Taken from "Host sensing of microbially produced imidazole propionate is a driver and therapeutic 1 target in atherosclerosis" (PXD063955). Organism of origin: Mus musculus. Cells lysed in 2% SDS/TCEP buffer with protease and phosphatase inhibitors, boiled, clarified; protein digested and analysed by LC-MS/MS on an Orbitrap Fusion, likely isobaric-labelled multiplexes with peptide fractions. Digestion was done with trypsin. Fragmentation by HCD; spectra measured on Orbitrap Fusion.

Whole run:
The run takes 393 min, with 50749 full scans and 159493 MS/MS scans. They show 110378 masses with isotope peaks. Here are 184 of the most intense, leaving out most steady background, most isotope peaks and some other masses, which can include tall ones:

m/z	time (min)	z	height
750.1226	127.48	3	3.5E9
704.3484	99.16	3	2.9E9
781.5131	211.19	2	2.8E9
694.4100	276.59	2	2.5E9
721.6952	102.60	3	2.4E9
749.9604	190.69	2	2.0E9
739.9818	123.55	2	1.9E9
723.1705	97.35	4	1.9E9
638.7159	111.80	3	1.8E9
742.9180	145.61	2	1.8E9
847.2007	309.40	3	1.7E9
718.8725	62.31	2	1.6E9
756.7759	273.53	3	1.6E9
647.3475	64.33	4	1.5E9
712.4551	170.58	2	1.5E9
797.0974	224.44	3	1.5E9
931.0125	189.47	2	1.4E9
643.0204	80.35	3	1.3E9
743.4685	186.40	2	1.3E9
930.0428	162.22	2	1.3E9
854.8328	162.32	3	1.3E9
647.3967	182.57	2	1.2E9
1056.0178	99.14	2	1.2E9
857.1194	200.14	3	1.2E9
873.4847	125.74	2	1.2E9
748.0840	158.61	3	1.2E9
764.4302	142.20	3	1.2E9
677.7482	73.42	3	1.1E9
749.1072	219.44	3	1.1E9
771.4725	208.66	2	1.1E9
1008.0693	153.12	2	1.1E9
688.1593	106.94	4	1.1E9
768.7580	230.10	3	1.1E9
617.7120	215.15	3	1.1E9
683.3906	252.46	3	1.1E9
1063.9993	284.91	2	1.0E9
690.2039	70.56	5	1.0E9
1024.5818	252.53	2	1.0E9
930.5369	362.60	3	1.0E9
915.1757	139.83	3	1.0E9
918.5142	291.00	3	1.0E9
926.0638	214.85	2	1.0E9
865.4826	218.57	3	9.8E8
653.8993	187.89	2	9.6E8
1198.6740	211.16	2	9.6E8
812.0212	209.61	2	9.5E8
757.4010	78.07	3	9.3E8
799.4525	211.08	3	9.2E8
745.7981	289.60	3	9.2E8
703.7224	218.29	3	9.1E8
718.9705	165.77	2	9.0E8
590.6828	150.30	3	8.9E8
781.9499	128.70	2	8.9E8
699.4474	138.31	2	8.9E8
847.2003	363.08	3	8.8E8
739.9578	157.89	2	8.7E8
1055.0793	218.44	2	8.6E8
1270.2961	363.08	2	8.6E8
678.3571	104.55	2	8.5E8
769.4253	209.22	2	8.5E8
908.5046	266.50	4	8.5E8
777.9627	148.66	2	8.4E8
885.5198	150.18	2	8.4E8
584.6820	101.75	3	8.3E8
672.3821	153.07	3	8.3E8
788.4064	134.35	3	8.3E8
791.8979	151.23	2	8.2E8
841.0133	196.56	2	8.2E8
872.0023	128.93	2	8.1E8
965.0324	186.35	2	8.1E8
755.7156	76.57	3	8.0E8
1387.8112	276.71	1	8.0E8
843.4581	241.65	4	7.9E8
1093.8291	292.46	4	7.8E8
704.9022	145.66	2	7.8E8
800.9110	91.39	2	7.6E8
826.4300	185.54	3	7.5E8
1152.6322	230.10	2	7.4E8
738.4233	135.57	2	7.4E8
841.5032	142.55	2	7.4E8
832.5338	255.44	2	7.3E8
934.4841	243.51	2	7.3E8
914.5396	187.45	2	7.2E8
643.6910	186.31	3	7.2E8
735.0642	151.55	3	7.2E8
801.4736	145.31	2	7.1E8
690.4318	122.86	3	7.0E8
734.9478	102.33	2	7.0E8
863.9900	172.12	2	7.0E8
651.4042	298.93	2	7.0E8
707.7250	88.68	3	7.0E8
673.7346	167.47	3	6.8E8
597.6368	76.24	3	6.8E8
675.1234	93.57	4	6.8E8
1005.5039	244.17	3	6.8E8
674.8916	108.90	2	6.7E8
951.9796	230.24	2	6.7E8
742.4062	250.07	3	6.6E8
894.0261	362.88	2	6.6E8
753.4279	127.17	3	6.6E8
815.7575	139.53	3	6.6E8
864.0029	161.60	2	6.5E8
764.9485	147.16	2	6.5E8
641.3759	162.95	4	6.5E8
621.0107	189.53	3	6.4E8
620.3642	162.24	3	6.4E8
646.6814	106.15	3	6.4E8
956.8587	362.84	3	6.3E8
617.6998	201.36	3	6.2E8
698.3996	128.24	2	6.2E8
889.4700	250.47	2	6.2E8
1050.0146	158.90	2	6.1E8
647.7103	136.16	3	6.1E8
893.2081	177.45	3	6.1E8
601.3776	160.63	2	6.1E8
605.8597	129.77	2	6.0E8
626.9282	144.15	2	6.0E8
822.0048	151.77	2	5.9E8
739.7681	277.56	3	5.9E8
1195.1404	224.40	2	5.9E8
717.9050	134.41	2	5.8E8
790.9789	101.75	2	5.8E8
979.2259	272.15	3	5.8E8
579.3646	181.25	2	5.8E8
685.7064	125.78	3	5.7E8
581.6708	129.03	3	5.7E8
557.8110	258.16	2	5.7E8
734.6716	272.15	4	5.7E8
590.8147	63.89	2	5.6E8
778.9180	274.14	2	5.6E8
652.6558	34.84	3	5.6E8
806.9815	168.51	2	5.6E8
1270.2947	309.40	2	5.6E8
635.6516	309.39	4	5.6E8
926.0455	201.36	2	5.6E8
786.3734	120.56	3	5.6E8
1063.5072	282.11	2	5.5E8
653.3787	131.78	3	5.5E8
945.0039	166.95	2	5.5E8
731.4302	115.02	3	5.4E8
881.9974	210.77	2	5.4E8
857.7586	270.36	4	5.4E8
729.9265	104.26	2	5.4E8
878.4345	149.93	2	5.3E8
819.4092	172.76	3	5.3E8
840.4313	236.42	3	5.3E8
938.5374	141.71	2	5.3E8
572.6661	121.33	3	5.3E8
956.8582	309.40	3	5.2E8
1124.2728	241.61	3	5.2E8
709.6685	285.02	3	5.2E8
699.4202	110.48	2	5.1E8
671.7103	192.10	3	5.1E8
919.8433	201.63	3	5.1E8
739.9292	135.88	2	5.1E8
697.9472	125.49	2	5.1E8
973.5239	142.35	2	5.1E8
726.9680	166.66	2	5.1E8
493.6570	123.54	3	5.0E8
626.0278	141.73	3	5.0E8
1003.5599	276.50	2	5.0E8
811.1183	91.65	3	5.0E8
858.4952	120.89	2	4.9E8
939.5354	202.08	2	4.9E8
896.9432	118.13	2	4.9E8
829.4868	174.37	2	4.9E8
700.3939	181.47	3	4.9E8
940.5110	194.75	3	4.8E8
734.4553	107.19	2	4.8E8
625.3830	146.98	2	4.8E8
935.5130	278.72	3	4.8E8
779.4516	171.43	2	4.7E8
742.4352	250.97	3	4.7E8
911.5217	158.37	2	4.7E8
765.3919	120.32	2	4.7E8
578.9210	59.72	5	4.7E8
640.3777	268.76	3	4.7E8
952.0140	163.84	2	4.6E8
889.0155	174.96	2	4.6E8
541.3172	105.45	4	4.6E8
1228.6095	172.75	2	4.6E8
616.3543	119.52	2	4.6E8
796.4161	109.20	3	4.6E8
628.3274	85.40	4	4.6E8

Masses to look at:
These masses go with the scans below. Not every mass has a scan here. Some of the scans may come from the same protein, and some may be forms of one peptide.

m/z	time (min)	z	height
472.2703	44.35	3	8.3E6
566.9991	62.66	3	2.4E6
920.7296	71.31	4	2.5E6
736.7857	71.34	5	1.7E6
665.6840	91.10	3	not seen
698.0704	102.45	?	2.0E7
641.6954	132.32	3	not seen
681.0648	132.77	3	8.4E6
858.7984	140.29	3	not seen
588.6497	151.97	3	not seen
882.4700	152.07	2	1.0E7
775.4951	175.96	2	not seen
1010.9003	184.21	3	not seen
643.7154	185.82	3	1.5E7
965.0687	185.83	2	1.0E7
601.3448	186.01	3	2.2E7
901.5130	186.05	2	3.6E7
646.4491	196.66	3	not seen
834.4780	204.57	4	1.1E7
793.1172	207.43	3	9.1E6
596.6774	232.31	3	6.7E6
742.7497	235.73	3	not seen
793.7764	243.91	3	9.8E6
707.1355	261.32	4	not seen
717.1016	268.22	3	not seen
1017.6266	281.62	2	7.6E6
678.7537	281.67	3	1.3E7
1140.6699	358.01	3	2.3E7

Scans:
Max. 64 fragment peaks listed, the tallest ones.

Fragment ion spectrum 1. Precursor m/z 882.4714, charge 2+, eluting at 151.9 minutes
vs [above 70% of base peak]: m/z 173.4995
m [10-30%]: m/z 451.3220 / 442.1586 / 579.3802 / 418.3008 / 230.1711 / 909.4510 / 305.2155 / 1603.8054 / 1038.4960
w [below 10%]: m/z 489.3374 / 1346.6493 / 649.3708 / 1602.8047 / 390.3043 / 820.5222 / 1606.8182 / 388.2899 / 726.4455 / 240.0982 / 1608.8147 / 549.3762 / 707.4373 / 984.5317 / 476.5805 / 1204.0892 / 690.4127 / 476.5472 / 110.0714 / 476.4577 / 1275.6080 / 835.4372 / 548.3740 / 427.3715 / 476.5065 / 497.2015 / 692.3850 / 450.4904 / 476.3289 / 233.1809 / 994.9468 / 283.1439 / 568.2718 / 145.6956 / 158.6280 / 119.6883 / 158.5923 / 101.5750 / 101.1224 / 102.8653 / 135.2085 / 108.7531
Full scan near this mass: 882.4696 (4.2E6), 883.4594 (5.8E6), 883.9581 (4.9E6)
Ion assignments: 305.2155 tag ion | 390.3043 a1 | 418.3008 b1 | 451.3220 y1 | 489.3374 b2 | 579.3802 y2 | 649.3708 b3 | 726.4455 y3 | 909.4510 b5 | 984.5317 y5 | 1038.4960 b6 | 1275.6080 y7 | 1346.6493 y8
ID: [+304.2071]-LAC[+57.0215]MEEFQK[+304.2071]
Confidence in the match: very high, 99%
From: Cytoskeleton-associated protein 5 (Ckap5, A2AGT5)

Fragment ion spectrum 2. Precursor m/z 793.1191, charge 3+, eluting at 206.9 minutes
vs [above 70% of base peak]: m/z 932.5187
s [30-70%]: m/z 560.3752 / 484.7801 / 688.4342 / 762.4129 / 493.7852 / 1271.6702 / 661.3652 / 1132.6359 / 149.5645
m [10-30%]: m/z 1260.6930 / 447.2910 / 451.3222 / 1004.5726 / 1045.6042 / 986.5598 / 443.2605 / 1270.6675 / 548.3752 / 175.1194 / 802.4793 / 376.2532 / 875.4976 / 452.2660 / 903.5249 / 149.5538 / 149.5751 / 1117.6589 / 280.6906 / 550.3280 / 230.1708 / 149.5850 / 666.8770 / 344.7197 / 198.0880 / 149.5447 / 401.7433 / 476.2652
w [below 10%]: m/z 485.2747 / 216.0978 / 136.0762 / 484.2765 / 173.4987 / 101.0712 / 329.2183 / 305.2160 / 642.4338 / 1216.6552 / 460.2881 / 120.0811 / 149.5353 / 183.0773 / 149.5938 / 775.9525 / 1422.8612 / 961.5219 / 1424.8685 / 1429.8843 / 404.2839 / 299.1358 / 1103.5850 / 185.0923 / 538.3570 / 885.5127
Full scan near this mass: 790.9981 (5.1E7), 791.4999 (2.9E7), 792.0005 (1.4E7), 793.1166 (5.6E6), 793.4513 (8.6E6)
Ion assignments: 101.0712 imm. Q | 175.1194 y1 | 198.0880 internal-NT-H2O | 216.0978 internal-NT | 305.2160 tag ion | 376.2532 b1 | 443.2605 y4-NH3 | 447.2910 b2 | 460.2881 y4 | 560.3752 b3 | 661.3652 y7 | 688.4342 b4 | 762.4129 y8 | 802.4793 b5 | 875.4976 y9 | 885.5127 b6-H2O | 903.5249 b6 | 932.5187 y10 | 986.5598 b7-H2O | 1004.5726 b7 | 1045.6042 y11 | 1117.6589 b8 | 1132.6359 y12 | 1260.6930 y13
ID: [+304.2071]-AALQNTTLQSLGLTGGSATIR
Confidence in the match: very high, 99%
From: Tether containing UBX domain for GLUT4 (Aspscr1, Q8VBT9)

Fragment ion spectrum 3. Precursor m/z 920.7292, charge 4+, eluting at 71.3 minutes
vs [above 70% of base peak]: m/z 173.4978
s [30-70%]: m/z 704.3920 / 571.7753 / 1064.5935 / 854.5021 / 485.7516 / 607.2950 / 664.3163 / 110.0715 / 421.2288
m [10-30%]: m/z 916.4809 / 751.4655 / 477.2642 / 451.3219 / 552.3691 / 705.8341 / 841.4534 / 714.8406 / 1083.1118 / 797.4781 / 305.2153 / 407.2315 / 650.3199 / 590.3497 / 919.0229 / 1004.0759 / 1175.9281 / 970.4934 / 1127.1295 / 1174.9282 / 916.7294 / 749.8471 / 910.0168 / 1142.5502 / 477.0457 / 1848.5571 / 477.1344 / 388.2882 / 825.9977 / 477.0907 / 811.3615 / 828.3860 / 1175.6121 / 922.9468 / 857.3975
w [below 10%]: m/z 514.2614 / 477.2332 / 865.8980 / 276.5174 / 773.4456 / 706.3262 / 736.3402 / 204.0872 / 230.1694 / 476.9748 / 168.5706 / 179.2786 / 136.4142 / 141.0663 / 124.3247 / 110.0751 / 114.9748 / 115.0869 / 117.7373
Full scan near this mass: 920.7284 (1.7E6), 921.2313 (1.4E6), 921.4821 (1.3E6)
Ion assignments: 110.0715 imm. H | 305.2153 tag ion | 421.2288 b5^2 | 451.3219 y1 | 477.2332 b6-NH3^2 | 477.2642 b2 | 485.7516 b6^2 | 514.2614 b7^2 | 552.3691 y2 | 571.7753 b8^2 | 590.3497 b3 | 607.2950 b9^2 | 664.3163 b10^2 | 704.3920 b4 | 705.8341 b11-H2O^2 | 706.3262 b11-NH3^2 | 714.8406 b11^2 | 749.8471 b12-NH3^2 | 751.4655 y4 | 797.4781 y9^2 | 825.9977 y10^2 | 828.3860 b14-H2O^2 | 841.4534 b5 | 854.5021 y11^2 | 865.8980 b15^2 | 910.0168 y12-H2O^2 | 916.4809 prec-NH3^4 | 916.7294 prec-NH3^4+i | 919.0229 y12^2 | 970.4934 b6 | 1004.0759 y14^2 | 1064.5935 y7 | 1083.1118 y16^2 | 1142.5502 b8
ID: [+304.2071]-GDLNHEGDANTSGTGLEGGPK[+304.2071]PTDAQTK[+304.2071]
Confidence in the match: very high, 99%
From: Tether containing UBX domain for GLUT4 (Aspscr1, Q8VBT9)

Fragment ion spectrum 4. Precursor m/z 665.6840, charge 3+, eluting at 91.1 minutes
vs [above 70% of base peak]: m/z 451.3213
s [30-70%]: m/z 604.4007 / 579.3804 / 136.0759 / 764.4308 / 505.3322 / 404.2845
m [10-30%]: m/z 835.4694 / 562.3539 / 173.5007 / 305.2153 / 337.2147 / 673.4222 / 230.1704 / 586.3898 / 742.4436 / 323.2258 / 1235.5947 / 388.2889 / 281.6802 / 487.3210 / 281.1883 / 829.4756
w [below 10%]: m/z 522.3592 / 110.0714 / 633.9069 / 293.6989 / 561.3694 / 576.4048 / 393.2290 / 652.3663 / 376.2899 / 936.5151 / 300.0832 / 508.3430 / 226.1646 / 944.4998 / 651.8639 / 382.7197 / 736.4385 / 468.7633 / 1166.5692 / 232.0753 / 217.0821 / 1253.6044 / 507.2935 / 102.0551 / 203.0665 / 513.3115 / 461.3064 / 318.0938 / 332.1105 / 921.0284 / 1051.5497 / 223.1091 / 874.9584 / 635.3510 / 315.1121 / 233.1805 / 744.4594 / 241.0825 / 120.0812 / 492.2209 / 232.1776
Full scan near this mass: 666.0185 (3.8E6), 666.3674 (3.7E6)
Ion assignments: 136.0759 imm. Y | 203.0665 internal-DS | 217.0821 internal-TD | 226.1646 y1^2 | 232.0753 internal-C[+57.0215]A | 281.6802 y2-NH3^2 | 300.0832 internal-DDS-H2O | 305.2153 tag ion | 318.0938 internal-DDS | 332.1105 internal-TDD | 376.2899 a1 | 404.2845 b1 | 451.3213 y1 | 487.3210 b2-H2O | 505.3322 b2 | 561.3694 y2-H2O | 562.3539 y2-NH3 | 576.4048 a3 | 579.3804 y2 | 586.3898 b3-H2O | 604.4007 b3 | 736.4385 a4 | 742.4436 y3 | 764.4308 b4 | 829.4756 y4 | 835.4694 b5 | 936.5151 b6 | 944.4998 y5 | 1051.5497 b7 | 1166.5692 b8 | 1235.5947 b9-H2O | 1253.6044 b9
ID: [+304.2071]-VTVC[+57.0215]ATDDSYQK[+304.2071]
Confidence in the match: very high, 99%
From: RNA polymerase II elongation factor ELL (Ell, O08856)

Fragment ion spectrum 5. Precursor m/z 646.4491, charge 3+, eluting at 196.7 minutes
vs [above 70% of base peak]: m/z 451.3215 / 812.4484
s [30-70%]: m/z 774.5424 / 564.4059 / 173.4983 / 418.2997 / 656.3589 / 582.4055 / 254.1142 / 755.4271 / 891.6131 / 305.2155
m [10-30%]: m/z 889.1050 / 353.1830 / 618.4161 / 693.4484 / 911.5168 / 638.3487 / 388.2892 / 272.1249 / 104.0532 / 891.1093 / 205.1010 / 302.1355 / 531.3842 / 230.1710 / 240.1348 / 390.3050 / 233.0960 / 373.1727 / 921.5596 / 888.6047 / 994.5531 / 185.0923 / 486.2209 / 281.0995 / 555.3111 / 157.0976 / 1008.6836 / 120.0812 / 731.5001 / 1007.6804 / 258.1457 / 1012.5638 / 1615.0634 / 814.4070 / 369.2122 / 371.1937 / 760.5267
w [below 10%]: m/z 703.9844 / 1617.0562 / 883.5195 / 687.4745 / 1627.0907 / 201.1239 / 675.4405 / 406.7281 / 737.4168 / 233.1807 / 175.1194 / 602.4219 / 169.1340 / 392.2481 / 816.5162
Ion assignments: 305.2155 tag ion | 390.3050 a1 | 418.2997 b1 | 451.3215 y1 | 531.3842 b2 | 564.4059 y2 | 582.4055 b5^2 | 618.4161 b3 | 687.4745 b7^2 | 703.9844 y7^2 | 731.5001 b4 | 760.5267 y8^2 | 774.5424 y4
ID: [+304.2071]-IISLK[+304.2071]PIIK[+304.2071]
Confidence in the match: very high, 99%
From: Cytoskeleton-associated protein 5 (Ckap5, A2AGT5)

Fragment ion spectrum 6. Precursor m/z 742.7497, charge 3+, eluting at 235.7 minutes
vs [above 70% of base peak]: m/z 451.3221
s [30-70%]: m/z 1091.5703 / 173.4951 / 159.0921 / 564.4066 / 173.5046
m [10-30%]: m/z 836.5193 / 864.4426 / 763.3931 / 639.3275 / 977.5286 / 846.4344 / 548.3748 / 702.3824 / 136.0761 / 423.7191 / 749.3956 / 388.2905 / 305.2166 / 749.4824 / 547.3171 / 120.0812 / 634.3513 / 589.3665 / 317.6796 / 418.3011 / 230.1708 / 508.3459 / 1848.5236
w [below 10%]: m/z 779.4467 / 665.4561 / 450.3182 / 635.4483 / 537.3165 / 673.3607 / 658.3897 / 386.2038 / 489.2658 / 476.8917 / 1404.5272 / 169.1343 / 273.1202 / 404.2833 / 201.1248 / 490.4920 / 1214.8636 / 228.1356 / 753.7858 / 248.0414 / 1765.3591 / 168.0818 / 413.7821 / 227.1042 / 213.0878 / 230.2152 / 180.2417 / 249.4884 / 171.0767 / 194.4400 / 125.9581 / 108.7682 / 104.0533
Ion assignments: 159.0921 imm. W | 201.1248 internal-LS | 228.1356 internal-LN | 273.1202 internal-SNA | 305.2166 tag ion | 386.2038 internal-LSNA | 451.3221 y1 | 547.3171 b2 | 564.4066 y2 | 634.3513 b3 | 635.4483 y3 | 749.4824 y4 | 763.3931 b4 | 836.5193 y5 | 846.4344 b5-H2O | 864.4426 b5 | 977.5286 b6 | 1091.5703 b7
ID: [+304.2071]-NQSETLNWLSNAIK[+304.2071]
Confidence in the match: very high, 99%
From: Cytoskeleton-associated protein 5 (Ckap5, A2AGT5)

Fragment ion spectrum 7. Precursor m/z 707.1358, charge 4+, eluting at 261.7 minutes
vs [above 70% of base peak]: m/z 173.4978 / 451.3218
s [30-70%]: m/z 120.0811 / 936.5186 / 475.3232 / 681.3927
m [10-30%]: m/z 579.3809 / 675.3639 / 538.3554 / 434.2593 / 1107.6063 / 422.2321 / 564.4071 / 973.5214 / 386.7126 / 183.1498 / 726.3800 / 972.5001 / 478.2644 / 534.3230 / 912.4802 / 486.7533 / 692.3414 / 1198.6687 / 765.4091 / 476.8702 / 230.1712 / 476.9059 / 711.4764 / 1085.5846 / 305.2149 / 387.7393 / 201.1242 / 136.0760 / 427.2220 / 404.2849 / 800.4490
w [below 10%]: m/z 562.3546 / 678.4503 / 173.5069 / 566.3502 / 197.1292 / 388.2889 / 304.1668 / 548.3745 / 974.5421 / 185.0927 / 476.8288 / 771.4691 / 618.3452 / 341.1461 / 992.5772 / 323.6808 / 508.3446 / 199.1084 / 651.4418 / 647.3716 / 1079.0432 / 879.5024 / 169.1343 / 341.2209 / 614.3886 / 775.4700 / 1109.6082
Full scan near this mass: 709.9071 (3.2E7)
Ion assignments: 120.0811 imm. F | 305.2149 tag ion | 427.2220 internal-PTLD | 451.3218 y1 | 534.3230 b2 | 562.3546 y2-NH3 | 579.3809 y2 | 678.4503 y3 | 681.3927 b3 | 973.5214 y16^2 | 992.5772 b6 | 1107.6063 b7
ID: [+304.2071]-TQFPTLDIEVDGGVGPDTVQK[+304.2071] with an M+1 precursor
Confidence in the match: high, 90%
From: Ribulose-phosphate 3-epimerase (Rpe, Q8VEE0)

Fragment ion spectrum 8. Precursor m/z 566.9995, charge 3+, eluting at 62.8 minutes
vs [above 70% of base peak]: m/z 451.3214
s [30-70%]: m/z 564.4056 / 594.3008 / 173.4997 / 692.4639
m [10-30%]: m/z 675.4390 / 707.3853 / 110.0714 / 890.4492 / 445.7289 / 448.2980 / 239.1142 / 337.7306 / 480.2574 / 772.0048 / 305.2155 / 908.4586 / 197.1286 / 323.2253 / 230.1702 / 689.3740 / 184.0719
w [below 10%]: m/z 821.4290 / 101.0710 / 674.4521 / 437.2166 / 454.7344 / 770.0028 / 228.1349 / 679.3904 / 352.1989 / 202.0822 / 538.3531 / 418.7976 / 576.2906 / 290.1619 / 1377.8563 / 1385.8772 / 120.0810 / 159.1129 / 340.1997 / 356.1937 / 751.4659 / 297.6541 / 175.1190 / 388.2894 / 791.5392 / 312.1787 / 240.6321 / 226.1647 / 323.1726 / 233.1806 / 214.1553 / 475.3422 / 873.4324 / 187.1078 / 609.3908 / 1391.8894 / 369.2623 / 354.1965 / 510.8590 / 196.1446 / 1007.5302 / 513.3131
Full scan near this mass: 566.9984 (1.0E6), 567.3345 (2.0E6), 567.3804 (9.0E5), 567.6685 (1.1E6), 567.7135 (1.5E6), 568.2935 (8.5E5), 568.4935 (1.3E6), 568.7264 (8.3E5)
Ion assignments: 101.0710 imm. Q | 110.0714 imm. H | 159.1129 internal-SV-CO | 184.0719 internal-NS-H2O | 187.1078 internal-SV | 202.0822 internal-NS | 226.1647 y1^2 | 228.1349 internal-NI | 239.1142 b2 | 240.6321 b4^2 | 297.6541 b5^2 | 305.2155 tag ion | 352.1989 b3 | 354.1965 b6^2 | 356.1937 internal-LQN | 445.7289 b8-H2O^2 | 451.3214 y1 | 454.7344 b8^2 | 480.2574 b4 | 564.4056 y2 | 576.2906 b5-H2O | 594.3008 b5 | 674.4521 y3-H2O | 675.4390 y3-NH3 | 679.3904 a6 | 689.3740 b6-H2O | 692.4639 y3 | 707.3853 b6 | 791.5392 y4 | 821.4290 b7 | 890.4492 b8-H2O | 908.4586 b8 | 1007.5302 b9
ID: HTLQNINSVQLK[+304.2071]
Confidence in the match: very high, 99%
From: Cytoskeleton-associated protein 5 (Ckap5, A2AGT5)

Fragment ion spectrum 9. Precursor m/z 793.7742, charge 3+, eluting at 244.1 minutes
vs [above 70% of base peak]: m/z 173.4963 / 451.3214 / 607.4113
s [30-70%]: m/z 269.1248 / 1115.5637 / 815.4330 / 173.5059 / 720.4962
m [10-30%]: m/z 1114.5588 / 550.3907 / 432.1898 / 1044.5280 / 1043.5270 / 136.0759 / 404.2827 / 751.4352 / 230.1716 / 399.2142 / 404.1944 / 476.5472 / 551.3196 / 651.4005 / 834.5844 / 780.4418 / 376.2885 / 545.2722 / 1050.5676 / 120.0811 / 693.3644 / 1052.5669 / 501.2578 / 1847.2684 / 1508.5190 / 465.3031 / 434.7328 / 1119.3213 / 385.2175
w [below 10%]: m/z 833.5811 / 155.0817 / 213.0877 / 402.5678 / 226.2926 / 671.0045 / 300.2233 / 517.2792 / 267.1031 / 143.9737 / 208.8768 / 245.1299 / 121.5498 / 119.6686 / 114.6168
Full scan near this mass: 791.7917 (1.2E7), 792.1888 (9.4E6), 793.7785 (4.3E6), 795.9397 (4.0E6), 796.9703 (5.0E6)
Ion assignments: no assignments
ID: none found
Seems to contain ions of: [+304.2071]-VM[+15.9949]YTPMAPGNYLIGVK[+304.2071], 3+, precursor 793.44. Ions: 451.3214 y1 | 550.3907 y2 | 551.3196 b2 | 607.4113 y3 | 720.4962 y4 | 815.4330 b4 | 833.5811 y5 | 1043.5270 b6 | 1114.5588 b7

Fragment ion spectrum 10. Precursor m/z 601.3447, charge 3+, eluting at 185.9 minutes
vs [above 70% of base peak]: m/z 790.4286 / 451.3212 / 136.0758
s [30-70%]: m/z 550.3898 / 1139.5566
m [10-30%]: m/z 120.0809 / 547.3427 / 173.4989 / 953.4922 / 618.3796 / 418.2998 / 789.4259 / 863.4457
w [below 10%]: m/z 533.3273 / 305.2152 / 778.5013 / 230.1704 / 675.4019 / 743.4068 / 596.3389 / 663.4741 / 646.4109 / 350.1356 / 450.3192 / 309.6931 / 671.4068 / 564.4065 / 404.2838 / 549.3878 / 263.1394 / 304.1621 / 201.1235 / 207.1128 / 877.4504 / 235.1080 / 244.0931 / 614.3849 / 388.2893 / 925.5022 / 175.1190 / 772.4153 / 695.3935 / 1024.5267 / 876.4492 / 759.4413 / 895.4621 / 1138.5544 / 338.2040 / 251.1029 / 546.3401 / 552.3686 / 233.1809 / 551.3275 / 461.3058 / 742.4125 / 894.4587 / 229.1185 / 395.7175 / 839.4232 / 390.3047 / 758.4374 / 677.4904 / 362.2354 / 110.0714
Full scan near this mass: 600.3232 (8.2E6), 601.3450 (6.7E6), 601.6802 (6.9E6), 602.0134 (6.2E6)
Ion assignments: 136.0758 imm. Y | 201.1235 internal-DL-CO | 207.1128 internal-YA-CO | 229.1185 internal-DL | 235.1080 internal-YA | 244.0931 internal-AGD | 305.2152 tag ion | 350.1356 internal-DYA | 390.3047 a1 | 418.2998 b1 | 451.3212 y1 | 547.3427 b2 | 550.3898 y2 | 618.3796 b3 | 663.4741 y3 | 675.4019 b4 | 772.4153 b5-H2O | 778.5013 y4 | 790.4286 b5 | 925.5022 a6 | 953.4922 b6 | 1024.5267 b7 | 1139.5566 b8
ID: [+304.2071]-LEAGDYADLVK[+304.2071]
Confidence in the match: very high, 99%
From: Cytoskeleton-associated protein 5 (Ckap5, A2AGT5)

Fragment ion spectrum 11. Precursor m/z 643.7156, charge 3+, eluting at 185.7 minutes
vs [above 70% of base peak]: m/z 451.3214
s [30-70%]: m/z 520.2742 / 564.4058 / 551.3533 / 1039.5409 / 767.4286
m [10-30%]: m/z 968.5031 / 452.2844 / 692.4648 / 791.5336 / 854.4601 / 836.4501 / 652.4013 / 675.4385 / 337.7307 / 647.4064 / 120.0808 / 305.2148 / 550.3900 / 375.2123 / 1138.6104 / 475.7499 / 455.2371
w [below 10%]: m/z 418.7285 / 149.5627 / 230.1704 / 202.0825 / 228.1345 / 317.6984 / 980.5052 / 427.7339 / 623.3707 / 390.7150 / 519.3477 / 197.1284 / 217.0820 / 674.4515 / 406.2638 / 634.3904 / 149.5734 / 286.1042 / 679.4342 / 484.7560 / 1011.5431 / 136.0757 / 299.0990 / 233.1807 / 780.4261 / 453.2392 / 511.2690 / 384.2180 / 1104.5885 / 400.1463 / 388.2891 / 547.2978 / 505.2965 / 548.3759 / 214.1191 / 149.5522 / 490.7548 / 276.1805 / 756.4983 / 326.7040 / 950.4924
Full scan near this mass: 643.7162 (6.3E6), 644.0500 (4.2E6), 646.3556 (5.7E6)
Ion assignments: 120.0808 imm. F | 202.0825 internal-SN | 217.0820 internal-TD | 228.1345 internal-VQ | 305.2148 tag ion | 451.3214 y1 | 452.2844 b1 | 551.3533 b2 | 564.4058 y2 | 634.3904 b3-H2O | 652.4013 b3 | 674.4515 y3-H2O | 675.4385 y3-NH3 | 692.4648 y3 | 767.4286 b4 | 791.5336 y4 | 836.4501 b5-H2O | 854.4601 b5 | 950.4924 b6-H2O | 968.5031 b6 | 1011.5431 a7 | 1039.5409 b7 | 1138.6104 b8
ID: [+304.2071]-FVTDSNAVVQLK[+304.2071]
Confidence in the match: very high, 99%
From: Cytoskeleton-associated protein 5 (Ckap5, A2AGT5)

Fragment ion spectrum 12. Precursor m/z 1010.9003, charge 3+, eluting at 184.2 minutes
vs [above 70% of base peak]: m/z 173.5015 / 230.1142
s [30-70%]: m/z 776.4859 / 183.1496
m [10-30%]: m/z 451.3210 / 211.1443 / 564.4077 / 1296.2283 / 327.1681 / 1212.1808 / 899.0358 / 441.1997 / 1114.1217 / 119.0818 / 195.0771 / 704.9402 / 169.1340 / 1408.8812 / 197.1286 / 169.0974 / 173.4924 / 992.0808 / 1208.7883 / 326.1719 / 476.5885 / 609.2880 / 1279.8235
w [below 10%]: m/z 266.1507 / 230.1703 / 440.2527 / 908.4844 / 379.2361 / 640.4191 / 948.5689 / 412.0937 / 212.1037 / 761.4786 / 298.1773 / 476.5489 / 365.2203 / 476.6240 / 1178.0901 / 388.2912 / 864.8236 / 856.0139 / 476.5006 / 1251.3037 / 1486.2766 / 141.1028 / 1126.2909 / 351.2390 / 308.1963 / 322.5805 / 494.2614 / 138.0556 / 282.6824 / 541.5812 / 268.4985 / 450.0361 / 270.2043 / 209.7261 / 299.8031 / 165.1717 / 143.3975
Ion assignments: 141.1028 internal-PA-CO | 169.0974 internal-PA | 169.1340 internal-PV-CO | 183.1496 internal-PI-CO | 197.1286 internal-PV | 211.1443 internal-PI | 212.1037 b2-H2O | 230.1142 b2 | 266.1507 internal-PAP | 308.1963 internal-PIP | 326.1719 internal-PVE | 327.1681 b3 | 365.2203 internal-PAPV | 379.2361 internal-PIPA | 440.2527 b4 | 441.1997 internal-PVED | 451.3210 y1 | 494.2614 internal-PAPVE | 564.4077 y2 | 609.2880 internal-PAPVED | 640.4191 y6^2 | 704.9402 y7^2 | 761.4786 y8^2 | 776.4859 y4 | 899.0358 y11^2 | 948.5689 y12^2 | 992.0808 y13^2 | 1114.1217 y15^2 | 1208.7883 y5 | 1212.1808 y17^2 | 1279.8235 y6 | 1296.2283 y19^2 | 1408.8812 y7
ID: TQPIPAPVEDSVSSTIEAK[+304.2071]PDLK[+304.2071]
Confidence in the match: very high, 99%
From: Cytoskeleton-associated protein 5 (Ckap5, A2AGT5)

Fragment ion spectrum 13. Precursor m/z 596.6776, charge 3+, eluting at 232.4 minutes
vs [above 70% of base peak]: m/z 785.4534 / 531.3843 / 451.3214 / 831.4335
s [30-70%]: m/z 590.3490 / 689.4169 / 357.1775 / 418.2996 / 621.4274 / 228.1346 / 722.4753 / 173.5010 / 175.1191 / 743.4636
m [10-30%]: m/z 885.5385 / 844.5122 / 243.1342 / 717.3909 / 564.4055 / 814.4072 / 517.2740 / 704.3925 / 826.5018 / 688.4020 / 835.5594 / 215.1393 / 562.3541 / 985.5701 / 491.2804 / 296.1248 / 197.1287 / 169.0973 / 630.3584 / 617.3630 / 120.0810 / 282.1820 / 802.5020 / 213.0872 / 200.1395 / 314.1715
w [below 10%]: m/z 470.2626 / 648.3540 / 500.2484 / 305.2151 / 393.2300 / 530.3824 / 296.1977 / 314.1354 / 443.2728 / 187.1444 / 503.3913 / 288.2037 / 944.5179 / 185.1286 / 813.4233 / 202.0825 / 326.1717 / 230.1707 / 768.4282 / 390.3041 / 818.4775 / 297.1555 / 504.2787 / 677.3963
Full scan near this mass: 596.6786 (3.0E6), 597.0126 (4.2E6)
Ion assignments: 175.1191 y1 | 296.1248 internal-PDT-H2O | 305.2151 tag ion | 314.1354 internal-PDT | 326.1717 internal-LPD | 390.3041 a1 | 418.2996 b1 | 500.2484 y4-NH3 | 503.3913 a2 | 517.2740 y4 | 531.3843 b2 | 630.3584 y5 | 717.3909 y6 | 743.4636 b4 | 813.4233 y7-H2O | 814.4072 y7-NH3 | 826.5018 b5-H2O | 831.4335 y7 | 844.5122 b5 | 944.5179 y8
ID: [+304.2071]-LLPDTINSINLDR
Confidence in the match: very high, 99%
From: Cytoskeleton-associated protein 5 (Ckap5, A2AGT5)
Further peaks fit a co-eluting peptide: [+304.2071]-EGVVITVPAIISER, 3+, precursor 596.36. Ions: 491.2804 b2 | 504.2787 y4 | 590.3490 b3 | 617.3630 y5 | 688.4020 y6 | 689.4169 b4 | 785.4534 y7 | 802.5020 b5 | 985.5701 y9

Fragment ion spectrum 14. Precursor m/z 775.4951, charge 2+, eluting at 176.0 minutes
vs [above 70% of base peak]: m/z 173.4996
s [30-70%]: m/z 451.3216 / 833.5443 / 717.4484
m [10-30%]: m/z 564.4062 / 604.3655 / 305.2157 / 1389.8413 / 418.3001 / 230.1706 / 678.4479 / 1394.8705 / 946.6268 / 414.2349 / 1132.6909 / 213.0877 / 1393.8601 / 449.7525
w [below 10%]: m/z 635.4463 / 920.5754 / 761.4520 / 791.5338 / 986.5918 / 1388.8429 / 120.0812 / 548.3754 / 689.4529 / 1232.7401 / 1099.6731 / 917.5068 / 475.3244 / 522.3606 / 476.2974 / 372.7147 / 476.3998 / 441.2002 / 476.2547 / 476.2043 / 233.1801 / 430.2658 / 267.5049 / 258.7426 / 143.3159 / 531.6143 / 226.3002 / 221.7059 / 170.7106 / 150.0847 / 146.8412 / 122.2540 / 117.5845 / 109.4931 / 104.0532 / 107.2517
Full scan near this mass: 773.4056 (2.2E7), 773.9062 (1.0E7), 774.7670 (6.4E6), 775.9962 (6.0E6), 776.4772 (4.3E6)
Ion assignments: 305.2157 tag ion | 418.3001 b1 | 451.3216 y1 | 475.3244 b2 | 564.4062 y2 | 604.3655 b3 | 635.4463 y3 | 689.4529 a4 | 717.4484 b4 | 833.5443 y5 | 946.6268 y6 | 986.5918 b7 | 1099.6731 b8 | 1132.6909 y8
ID: [+304.2071]-IGELPTALK[+304.2071]
Confidence in the match: very high, 99%
From: Cytoskeleton-associated protein 5 (Ckap5, A2AGT5)

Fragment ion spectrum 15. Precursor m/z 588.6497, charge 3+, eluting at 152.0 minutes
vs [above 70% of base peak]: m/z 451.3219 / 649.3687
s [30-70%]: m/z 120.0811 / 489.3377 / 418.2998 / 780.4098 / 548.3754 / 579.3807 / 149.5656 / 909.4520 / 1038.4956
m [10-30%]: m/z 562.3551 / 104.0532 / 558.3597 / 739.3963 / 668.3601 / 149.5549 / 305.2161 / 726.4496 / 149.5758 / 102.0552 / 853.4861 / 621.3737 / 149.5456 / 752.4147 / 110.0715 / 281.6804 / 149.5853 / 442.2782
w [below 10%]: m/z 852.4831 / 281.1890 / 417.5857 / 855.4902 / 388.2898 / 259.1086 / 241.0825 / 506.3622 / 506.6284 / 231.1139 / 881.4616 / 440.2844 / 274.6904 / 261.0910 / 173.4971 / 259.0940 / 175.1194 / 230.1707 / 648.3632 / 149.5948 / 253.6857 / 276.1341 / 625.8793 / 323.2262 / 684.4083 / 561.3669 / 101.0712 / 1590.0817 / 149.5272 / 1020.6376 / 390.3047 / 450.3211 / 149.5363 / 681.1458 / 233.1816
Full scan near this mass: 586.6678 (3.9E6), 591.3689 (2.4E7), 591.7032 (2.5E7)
Same neutral mass as scan 1, in a different charge state and at about the same time. Shared peaks include scan 1's b1, b2, b3, b5, b6, y1, y2 and y3.
Ion assignments: 101.0712 imm. Q | 102.0552 imm. E | 104.0532 imm. M | 120.0811 imm. F | 241.0825 internal-EE-H2O | 259.0940 internal-EE | 261.0910 internal-ME | 276.1341 internal-FQ | 281.6804 y2-NH3^2 | 305.2161 tag ion | 390.3047 a1 | 418.2998 b1 | 451.3219 y1 | 489.3377 b2 | 561.3669 y2-H2O | 562.3551 y2-NH3 | 579.3807 y2 | 621.3737 a3 | 649.3687 b3 | 726.4496 y3 | 752.4147 a4 | 780.4098 b4 | 855.4902 y4 | 881.4616 a5 | 909.4520 b5 | 1038.4956 b6
ID: [+304.2071]-LAC[+57.0215]MEEFQK[+304.2071]
Confidence in the match: very high, 99%
From: Cytoskeleton-associated protein 5 (Ckap5, A2AGT5)

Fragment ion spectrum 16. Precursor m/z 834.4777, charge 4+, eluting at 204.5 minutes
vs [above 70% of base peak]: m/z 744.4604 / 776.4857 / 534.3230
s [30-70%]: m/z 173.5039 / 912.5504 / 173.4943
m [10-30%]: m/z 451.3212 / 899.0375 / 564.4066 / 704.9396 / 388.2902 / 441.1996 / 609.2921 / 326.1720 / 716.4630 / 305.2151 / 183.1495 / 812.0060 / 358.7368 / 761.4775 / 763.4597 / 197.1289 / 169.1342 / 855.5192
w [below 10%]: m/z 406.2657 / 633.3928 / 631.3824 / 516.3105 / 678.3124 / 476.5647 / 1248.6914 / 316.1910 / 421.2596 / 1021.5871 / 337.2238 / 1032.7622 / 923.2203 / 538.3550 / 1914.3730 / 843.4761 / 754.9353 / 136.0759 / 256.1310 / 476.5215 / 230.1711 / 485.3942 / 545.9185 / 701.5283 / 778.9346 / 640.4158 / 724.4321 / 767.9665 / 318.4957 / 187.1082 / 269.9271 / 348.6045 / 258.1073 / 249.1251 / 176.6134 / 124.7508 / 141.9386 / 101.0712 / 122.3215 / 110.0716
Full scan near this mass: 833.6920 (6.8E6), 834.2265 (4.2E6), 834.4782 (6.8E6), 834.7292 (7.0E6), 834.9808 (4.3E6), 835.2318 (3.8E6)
Against scan 12, the neutral mass is about 304.20 Da heavier. The peaks in common include scan 12's y1, y2, y4, y6^2, y7^2, y8^2 and y11^2. Moved by the same mass: that scan's b2 to 534.3230, b4 to 744.4604.
Ion assignments: 101.0712 imm. Q | 169.1342 internal-PV-CO | 187.1082 internal-SV | 197.1289 internal-PV | 305.2151 tag ion | 326.1720 internal-PVE | 406.2657 b1 | 441.1996 internal-PVED | 451.3212 y1 | 516.3105 b2-H2O | 534.3230 b2 | 564.4066 y2 | 609.2921 internal-PAPVED | 633.3928 internal-EAK[+304.2071] | 640.4158 y6^2 | 704.9396 y7^2 | 716.4630 a4 | 744.4604 b4 | 761.4775 y8^2 | 776.4857 y4 | 812.0060 y9^2 | 855.5192 y10^2 | 899.0375 y11^2 | 912.5504 b6
ID: [+304.2071]-TQPIPAPVEDSVSSTIEAK[+304.2071]PDLK[+304.2071]
Confidence in the match: very high, 99%
From: Cytoskeleton-associated protein 5 (Ckap5, A2AGT5)

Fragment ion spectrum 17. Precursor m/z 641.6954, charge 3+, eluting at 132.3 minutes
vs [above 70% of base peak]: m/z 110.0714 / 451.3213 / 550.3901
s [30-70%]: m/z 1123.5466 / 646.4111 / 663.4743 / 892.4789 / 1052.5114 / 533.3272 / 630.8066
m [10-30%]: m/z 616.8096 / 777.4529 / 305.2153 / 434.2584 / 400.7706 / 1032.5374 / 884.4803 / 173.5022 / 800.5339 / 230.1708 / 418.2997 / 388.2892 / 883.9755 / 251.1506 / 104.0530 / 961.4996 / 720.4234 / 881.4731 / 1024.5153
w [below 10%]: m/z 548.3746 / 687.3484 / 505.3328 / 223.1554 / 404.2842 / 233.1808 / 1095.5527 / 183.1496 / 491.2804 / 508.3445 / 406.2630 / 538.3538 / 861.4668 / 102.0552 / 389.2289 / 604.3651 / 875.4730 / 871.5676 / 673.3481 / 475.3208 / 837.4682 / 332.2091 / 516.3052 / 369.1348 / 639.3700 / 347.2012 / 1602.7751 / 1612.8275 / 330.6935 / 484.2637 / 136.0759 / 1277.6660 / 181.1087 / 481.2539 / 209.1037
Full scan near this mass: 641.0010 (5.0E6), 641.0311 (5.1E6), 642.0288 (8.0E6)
Ion assignments: 102.0552 imm. E | 104.0530 imm. M | 110.0714 imm. H | 181.1087 internal-AH-CO | 209.1037 internal-AH | 223.1554 internal-HL-CO | 251.1506 internal-HL | 305.2153 tag ion | 369.1348 internal-C[+57.0215]AH | 400.7706 y4^2 | 406.2630 a1 | 434.2584 b1 | 451.3213 y1 | 505.3328 a2 | 516.3052 y6^2 | 533.3272 b2 | 550.3901 y2 | 630.8066 b8^2 | 646.4111 b3 | 663.4743 y3 | 687.3484 b9^2 | 777.4529 b4 | 800.5339 y4 | 871.5676 y5 | 892.4789 b5 | 1024.5153 a6 | 1052.5114 b6 | 1095.5527 a7 | 1123.5466 b7 | 1277.6660 y8
ID: [+304.2071]-EVLMDC[+57.0215]AHLVK[+304.2071]
Confidence in the match: very high, 99%
From: Coiled-coil domain-containing protein 25 (Ccdc25, Q78PG9)

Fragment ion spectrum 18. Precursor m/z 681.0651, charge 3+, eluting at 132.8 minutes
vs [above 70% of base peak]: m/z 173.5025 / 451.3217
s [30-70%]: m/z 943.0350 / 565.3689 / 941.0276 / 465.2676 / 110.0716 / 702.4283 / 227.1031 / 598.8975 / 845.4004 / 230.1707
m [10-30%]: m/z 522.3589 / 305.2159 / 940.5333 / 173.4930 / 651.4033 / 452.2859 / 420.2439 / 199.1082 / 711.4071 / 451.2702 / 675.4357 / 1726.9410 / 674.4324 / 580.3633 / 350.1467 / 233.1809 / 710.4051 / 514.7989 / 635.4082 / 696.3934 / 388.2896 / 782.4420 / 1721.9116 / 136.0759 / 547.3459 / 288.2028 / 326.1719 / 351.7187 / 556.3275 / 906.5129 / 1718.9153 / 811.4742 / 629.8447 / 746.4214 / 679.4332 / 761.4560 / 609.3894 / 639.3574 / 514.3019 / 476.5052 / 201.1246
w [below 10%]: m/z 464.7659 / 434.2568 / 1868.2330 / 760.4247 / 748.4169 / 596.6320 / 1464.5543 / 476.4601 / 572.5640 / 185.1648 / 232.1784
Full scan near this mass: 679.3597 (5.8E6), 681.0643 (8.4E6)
Ion assignments: 136.0759 imm. Y | 305.2159 tag ion | 420.2439 b1 | 451.3217 y1 | 522.3589 y2 | 598.8975 y5^2 | 639.3574 b5^2 | 651.4033 y3 | 675.4357 internal-K[+304.2071]IE | 711.4071 internal-YDK[+304.2071] | 760.4247 b7^2 | 811.4742 y8^2 | 845.4004 b4
ID: [+304.2071]-DFYDK[+304.2071]IEAK[+304.2071]
Confidence in the match: very high, 99%
From: Cytoskeleton-associated protein 5 (Ckap5, A2AGT5)

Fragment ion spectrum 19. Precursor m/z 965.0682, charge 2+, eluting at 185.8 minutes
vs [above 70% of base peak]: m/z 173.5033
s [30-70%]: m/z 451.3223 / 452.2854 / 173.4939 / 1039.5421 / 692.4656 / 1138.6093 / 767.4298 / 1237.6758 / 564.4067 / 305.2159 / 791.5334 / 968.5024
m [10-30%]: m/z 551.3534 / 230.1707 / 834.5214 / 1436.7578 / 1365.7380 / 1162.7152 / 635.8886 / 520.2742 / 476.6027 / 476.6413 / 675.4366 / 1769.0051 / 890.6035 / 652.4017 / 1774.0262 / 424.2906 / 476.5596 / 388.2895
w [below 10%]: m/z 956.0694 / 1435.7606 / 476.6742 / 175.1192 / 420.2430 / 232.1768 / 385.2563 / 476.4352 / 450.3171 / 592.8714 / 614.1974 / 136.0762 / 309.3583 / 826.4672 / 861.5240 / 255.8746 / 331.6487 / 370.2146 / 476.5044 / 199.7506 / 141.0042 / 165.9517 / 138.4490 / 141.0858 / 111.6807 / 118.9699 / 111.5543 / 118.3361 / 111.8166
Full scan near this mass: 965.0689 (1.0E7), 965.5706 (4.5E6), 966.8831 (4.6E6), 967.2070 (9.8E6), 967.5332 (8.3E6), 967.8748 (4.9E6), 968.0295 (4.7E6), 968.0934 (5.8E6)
The same neutral mass as scan 11, in a different charge state and at about the same time. The peaks in common include scan 11's b4, b6, b7, b8, y1, y2, y3 and y4.
Ion assignments: 305.2159 tag ion | 424.2906 a1 | 451.3223 y1 | 452.2854 b1 | 551.3534 b2 | 564.4067 y2 | 652.4017 b3 | 675.4366 y3-NH3 | 692.4656 y3 | 767.4298 b4 | 791.5334 y4 | 890.6035 y5 | 956.0694 prec-H2O^2 | 968.5024 b6 | 1039.5421 b7 | 1138.6093 b8 | 1162.7152 y8 | 1237.6758 b9 | 1365.7380 b10
ID: [+304.2071]-FVTDSNAVVQLK[+304.2071]
Confidence in the match: very high, 99%
From: Cytoskeleton-associated protein 5 (Ckap5, A2AGT5)

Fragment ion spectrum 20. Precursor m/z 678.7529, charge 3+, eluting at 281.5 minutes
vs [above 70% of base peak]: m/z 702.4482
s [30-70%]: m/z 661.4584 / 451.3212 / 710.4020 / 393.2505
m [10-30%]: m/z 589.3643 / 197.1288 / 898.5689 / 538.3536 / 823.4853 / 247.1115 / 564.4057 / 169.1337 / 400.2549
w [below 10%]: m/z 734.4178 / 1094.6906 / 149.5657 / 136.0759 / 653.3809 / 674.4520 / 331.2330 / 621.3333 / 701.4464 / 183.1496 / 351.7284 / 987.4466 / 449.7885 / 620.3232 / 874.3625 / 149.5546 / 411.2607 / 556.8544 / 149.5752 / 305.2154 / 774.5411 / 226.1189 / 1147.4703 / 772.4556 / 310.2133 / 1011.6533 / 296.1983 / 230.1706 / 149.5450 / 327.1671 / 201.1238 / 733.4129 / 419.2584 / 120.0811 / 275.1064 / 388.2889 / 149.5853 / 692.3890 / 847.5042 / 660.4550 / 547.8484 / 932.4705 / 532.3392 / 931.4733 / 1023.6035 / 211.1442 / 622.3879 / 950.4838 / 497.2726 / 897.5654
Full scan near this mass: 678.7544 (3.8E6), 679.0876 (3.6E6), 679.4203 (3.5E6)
Ion assignments: 169.1337 internal-PV-CO | 183.1496 internal-IP-CO | 197.1288 internal-PV | 201.1238 internal-TV | 211.1442 internal-IP | 305.2154 tag ion | 310.2133 internal-IPV | 411.2607 internal-PVIT | 419.2584 b1 | 451.3212 y1 | 532.3392 b2 | 538.3536 y2 | 589.3643 b3 | 653.3809 y3 | 674.4520 a4 | 692.3890 y4-H2O | 702.4482 b4 | 710.4020 y4 | 823.4853 y5 | 898.5689 b6 | 1011.6533 b7 | 1023.6035 y7 | 1094.6906 b8-H2O
ID: [+304.2071]-NLGIPVITVLGDSK[+304.2071]
Confidence in the match: very high, 99%
From: Cytoskeleton-associated protein 5 (Ckap5, A2AGT5)

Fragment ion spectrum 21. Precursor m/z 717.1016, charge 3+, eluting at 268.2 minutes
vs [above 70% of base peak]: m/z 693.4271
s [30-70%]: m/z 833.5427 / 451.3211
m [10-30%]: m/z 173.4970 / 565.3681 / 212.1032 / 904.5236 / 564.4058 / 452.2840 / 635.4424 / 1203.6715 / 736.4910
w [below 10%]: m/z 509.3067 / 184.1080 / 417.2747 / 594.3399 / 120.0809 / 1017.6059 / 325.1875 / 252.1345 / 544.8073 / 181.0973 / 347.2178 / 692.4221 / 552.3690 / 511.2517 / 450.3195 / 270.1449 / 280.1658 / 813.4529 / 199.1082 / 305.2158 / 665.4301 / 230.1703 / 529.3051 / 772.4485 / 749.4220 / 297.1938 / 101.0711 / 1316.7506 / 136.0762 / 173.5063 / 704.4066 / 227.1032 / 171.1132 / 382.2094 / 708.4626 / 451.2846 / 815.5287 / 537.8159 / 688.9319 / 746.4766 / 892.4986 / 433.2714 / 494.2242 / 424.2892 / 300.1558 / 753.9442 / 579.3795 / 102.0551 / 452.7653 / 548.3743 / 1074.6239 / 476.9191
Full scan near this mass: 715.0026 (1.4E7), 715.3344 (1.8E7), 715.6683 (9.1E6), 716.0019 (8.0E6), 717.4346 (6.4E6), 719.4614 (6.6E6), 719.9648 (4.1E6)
Relative to scan 14, the neutral mass is about 599.31 Da heavier. Recurring here: that scan's y1, y2, y3 and y5. Shifted by that mass: that scan's b1 to 1017.6059 (b6 here), b2 to 1074.6239 (b7 here), b3 to 1203.6715 (b8 here), b4 to 1316.7506 (b9 here).
Ion assignments: 101.0711 imm. Q | 102.0551 imm. E | 120.0809 imm. F | 171.1132 internal-IG | 181.0973 internal-PT-H2O | 184.1080 internal-PN-CO | 199.1082 internal-PT | 212.1032 internal-PN | 252.1345 internal-PTA-H2O | 270.1449 internal-PTA | 300.1558 internal-IGE | 305.2158 tag ion | 325.1875 internal-PNI | 382.2094 internal-PNIG | 417.2747 y5^2 | 424.2892 a1 | 451.3211 y1 | 452.2840 b1 | 511.2517 internal-PNIGE | 564.4058 y2 | 565.3681 b2 | 635.4424 y3 | 665.4301 a3 | 693.4271 b3 | 736.4910 y4 | 815.5287 y5-H2O | 833.5427 y5 | 904.5236 b5 | 1017.6059 b6 | 1074.6239 b7 | 1203.6715 b8 | 1316.7506 b9
ID: [+304.2071]-FIQPNIGELPTALK[+304.2071]
Confidence in the match: very high, 99%
From: Cytoskeleton-associated protein 5 (Ckap5, A2AGT5)

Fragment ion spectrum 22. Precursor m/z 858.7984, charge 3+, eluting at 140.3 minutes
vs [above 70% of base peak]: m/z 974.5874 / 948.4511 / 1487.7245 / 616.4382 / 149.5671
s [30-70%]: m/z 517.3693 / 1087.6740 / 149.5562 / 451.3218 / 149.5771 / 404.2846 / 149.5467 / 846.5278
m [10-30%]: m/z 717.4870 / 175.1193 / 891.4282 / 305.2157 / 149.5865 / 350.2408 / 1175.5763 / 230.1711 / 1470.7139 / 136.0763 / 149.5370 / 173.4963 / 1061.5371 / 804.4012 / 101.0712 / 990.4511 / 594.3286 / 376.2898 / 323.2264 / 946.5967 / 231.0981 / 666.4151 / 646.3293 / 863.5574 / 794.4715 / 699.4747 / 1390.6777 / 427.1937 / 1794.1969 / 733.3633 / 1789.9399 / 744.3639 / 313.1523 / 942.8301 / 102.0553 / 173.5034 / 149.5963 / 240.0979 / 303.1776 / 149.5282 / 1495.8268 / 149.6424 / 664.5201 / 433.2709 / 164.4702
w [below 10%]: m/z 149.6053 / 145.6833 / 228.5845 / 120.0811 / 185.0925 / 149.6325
Ion assignments: 101.0712 imm. Q | 102.0553 imm. E | 175.1193 y1 | 185.0925 internal-PS | 231.0981 internal-TE | 303.1776 y2 | 305.2157 tag ion | 313.1523 internal-PSQ | 376.2898 a1 | 404.2846 b1 | 427.1937 internal-PSQN | 517.3693 b2 | 616.4382 b3 | 646.3293 y6 | 699.4747 b4-H2O | 717.4870 b4 | 733.3633 y7 | 744.3639 y15^2 | 804.4012 y8 | 846.5278 b5 | 891.4282 y9 | 946.5967 a6 | 948.4511 y10 | 974.5874 b6 | 1061.5371 y11 | 1087.6740 b7 | 1175.5763 y12 | 1390.6777 y14 | 1470.7139 y15-NH3 | 1487.7245 y15
ID: [+304.2071]-VLVTEQIPSQNLGSASSGQAQR
Confidence in the match: very high, 99%
From: Aurora kinase A (Aurka, P97477)

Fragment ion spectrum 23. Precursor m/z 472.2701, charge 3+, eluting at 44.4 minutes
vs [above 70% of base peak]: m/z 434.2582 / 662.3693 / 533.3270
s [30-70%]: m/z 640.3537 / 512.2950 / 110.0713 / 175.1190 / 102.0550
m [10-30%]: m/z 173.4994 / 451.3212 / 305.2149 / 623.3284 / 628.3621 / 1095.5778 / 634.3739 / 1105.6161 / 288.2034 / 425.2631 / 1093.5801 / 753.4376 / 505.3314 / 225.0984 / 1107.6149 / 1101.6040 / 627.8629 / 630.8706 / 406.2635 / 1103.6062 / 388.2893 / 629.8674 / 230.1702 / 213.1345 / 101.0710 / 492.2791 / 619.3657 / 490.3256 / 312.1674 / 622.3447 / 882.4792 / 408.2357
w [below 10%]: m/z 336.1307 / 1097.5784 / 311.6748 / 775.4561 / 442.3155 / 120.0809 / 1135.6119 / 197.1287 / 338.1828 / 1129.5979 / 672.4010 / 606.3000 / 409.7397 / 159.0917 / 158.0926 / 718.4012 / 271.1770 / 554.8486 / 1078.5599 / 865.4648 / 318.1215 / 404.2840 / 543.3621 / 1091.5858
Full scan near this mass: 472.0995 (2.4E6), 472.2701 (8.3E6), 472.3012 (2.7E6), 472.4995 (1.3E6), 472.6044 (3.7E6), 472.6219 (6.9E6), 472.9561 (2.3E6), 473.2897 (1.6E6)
Ion assignments: 101.0710 imm. Q | 102.0550 imm. E | 110.0713 imm. H | 158.0926 y1-NH3 | 175.1190 y1 | 213.1345 y3^2 | 225.0984 internal-SH | 271.1770 y2-NH3 | 288.2034 y2 | 305.2149 tag ion | 311.6748 y5-H2O^2 | 312.1674 y5-NH3^2 | 338.1828 internal-SHL | 406.2635 a1 | 408.2357 y3-NH3 | 425.2631 y3 | 434.2582 b1 | 505.3314 a2 | 512.2950 y4 | 533.3270 b2 | 622.3447 y5-H2O | 623.3284 y5-NH3 | 634.3739 a3 | 640.3537 y5 | 662.3693 b3 | 753.4376 y6 | 775.4561 b4 | 882.4792 y7
ID: [+304.2071]-EVEIQSHLR
Confidence in the match: very high, 99%
From: Aurora kinase A (Aurka, P97477)

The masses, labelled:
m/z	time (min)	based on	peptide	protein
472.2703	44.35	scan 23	[+304.2071]-EVEIQSHLR	Aurka
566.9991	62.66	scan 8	HTLQNINSVQLK[+304.2071]	Ckap5
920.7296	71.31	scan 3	[+304.2071]-GDLNHEGDANTSGTGLEGGPK[+304.2071]PTDAQTK[+304.2071]	Aspscr1
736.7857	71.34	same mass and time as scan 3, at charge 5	[+304.2071]-GDLNHEGDANTSGTGLEGGPK[+304.2071]PTDAQTK[+304.2071]	Aspscr1
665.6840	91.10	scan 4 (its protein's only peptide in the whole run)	[+304.2071]-VTVC[+57.0215]ATDDSYQK[+304.2071]	Ell (rests on one peptide)
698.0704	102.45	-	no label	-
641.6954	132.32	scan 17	[+304.2071]-EVLMDC[+57.0215]AHLVK[+304.2071]	Ccdc25
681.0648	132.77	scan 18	[+304.2071]-DFYDK[+304.2071]IEAK[+304.2071]	Ckap5
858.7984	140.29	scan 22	[+304.2071]-VLVTEQIPSQNLGSASSGQAQR	Aurka
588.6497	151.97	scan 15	[+304.2071]-LAC[+57.0215]MEEFQK[+304.2071]	Ckap5
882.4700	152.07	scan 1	[+304.2071]-LAC[+57.0215]MEEFQK[+304.2071]	Ckap5
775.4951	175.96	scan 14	[+304.2071]-IGELPTALK[+304.2071]	Ckap5
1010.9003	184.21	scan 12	TQPIPAPVEDSVSSTIEAK[+304.2071]PDLK[+304.2071]	Ckap5
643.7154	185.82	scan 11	[+304.2071]-FVTDSNAVVQLK[+304.2071]	Ckap5
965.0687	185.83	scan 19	[+304.2071]-FVTDSNAVVQLK[+304.2071]	Ckap5
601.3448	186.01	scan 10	[+304.2071]-LEAGDYADLVK[+304.2071]	Ckap5
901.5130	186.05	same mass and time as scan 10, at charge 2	[+304.2071]-LEAGDYADLVK[+304.2071]	Ckap5
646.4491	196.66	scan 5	[+304.2071]-IISLK[+304.2071]PIIK[+304.2071]	Ckap5
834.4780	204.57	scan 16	[+304.2071]-TQPIPAPVEDSVSSTIEAK[+304.2071]PDLK[+304.2071]	Ckap5
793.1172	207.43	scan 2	[+304.2071]-AALQNTTLQSLGLTGGSATIR	Aspscr1
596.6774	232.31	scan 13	[+304.2071]-LLPDTINSINLDR	Ckap5
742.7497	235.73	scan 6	[+304.2071]-NQSETLNWLSNAIK[+304.2071]	Ckap5
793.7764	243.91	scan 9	no label	-
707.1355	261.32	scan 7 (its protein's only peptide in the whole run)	[+304.2071]-TQFPTLDIEVDGGVGPDTVQK[+304.2071] with an M+1 precursor	Rpe (rests on one peptide)
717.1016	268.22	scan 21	[+304.2071]-FIQPNIGELPTALK[+304.2071]	Ckap5
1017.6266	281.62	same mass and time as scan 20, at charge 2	[+304.2071]-NLGIPVITVLGDSK[+304.2071]	Ckap5
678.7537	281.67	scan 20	[+304.2071]-NLGIPVITVLGDSK[+304.2071]	Ckap5
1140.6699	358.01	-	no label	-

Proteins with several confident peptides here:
- Scans 1, 5, 6, 8, 10, 11, 12, 13, 14, 15, 16, 18, 19, 20 and 21: 12 peptides of Cytoskeleton-associated protein 5 (Ckap5, A2AGT5). These scans cover residues 56-67, 159-167, 201-212, 283-291, 312-322, 617-625, 731-744, 893-906, 941-954, 1103-1125 and 1719-1731 of its 2032 residues.
- Scans 2 and 3: 2 peptides of Tether containing UBX domain for GLUT4 (Aspscr1, Q8VBT9). These scans cover residues 149-169 and 219-246 of its 550 residues.
- Scans 22 and 23: 2 peptides of Aurora kinase A (Aurka, P97477). These scans cover residues 24-45 and 172-180 of its 395 residues.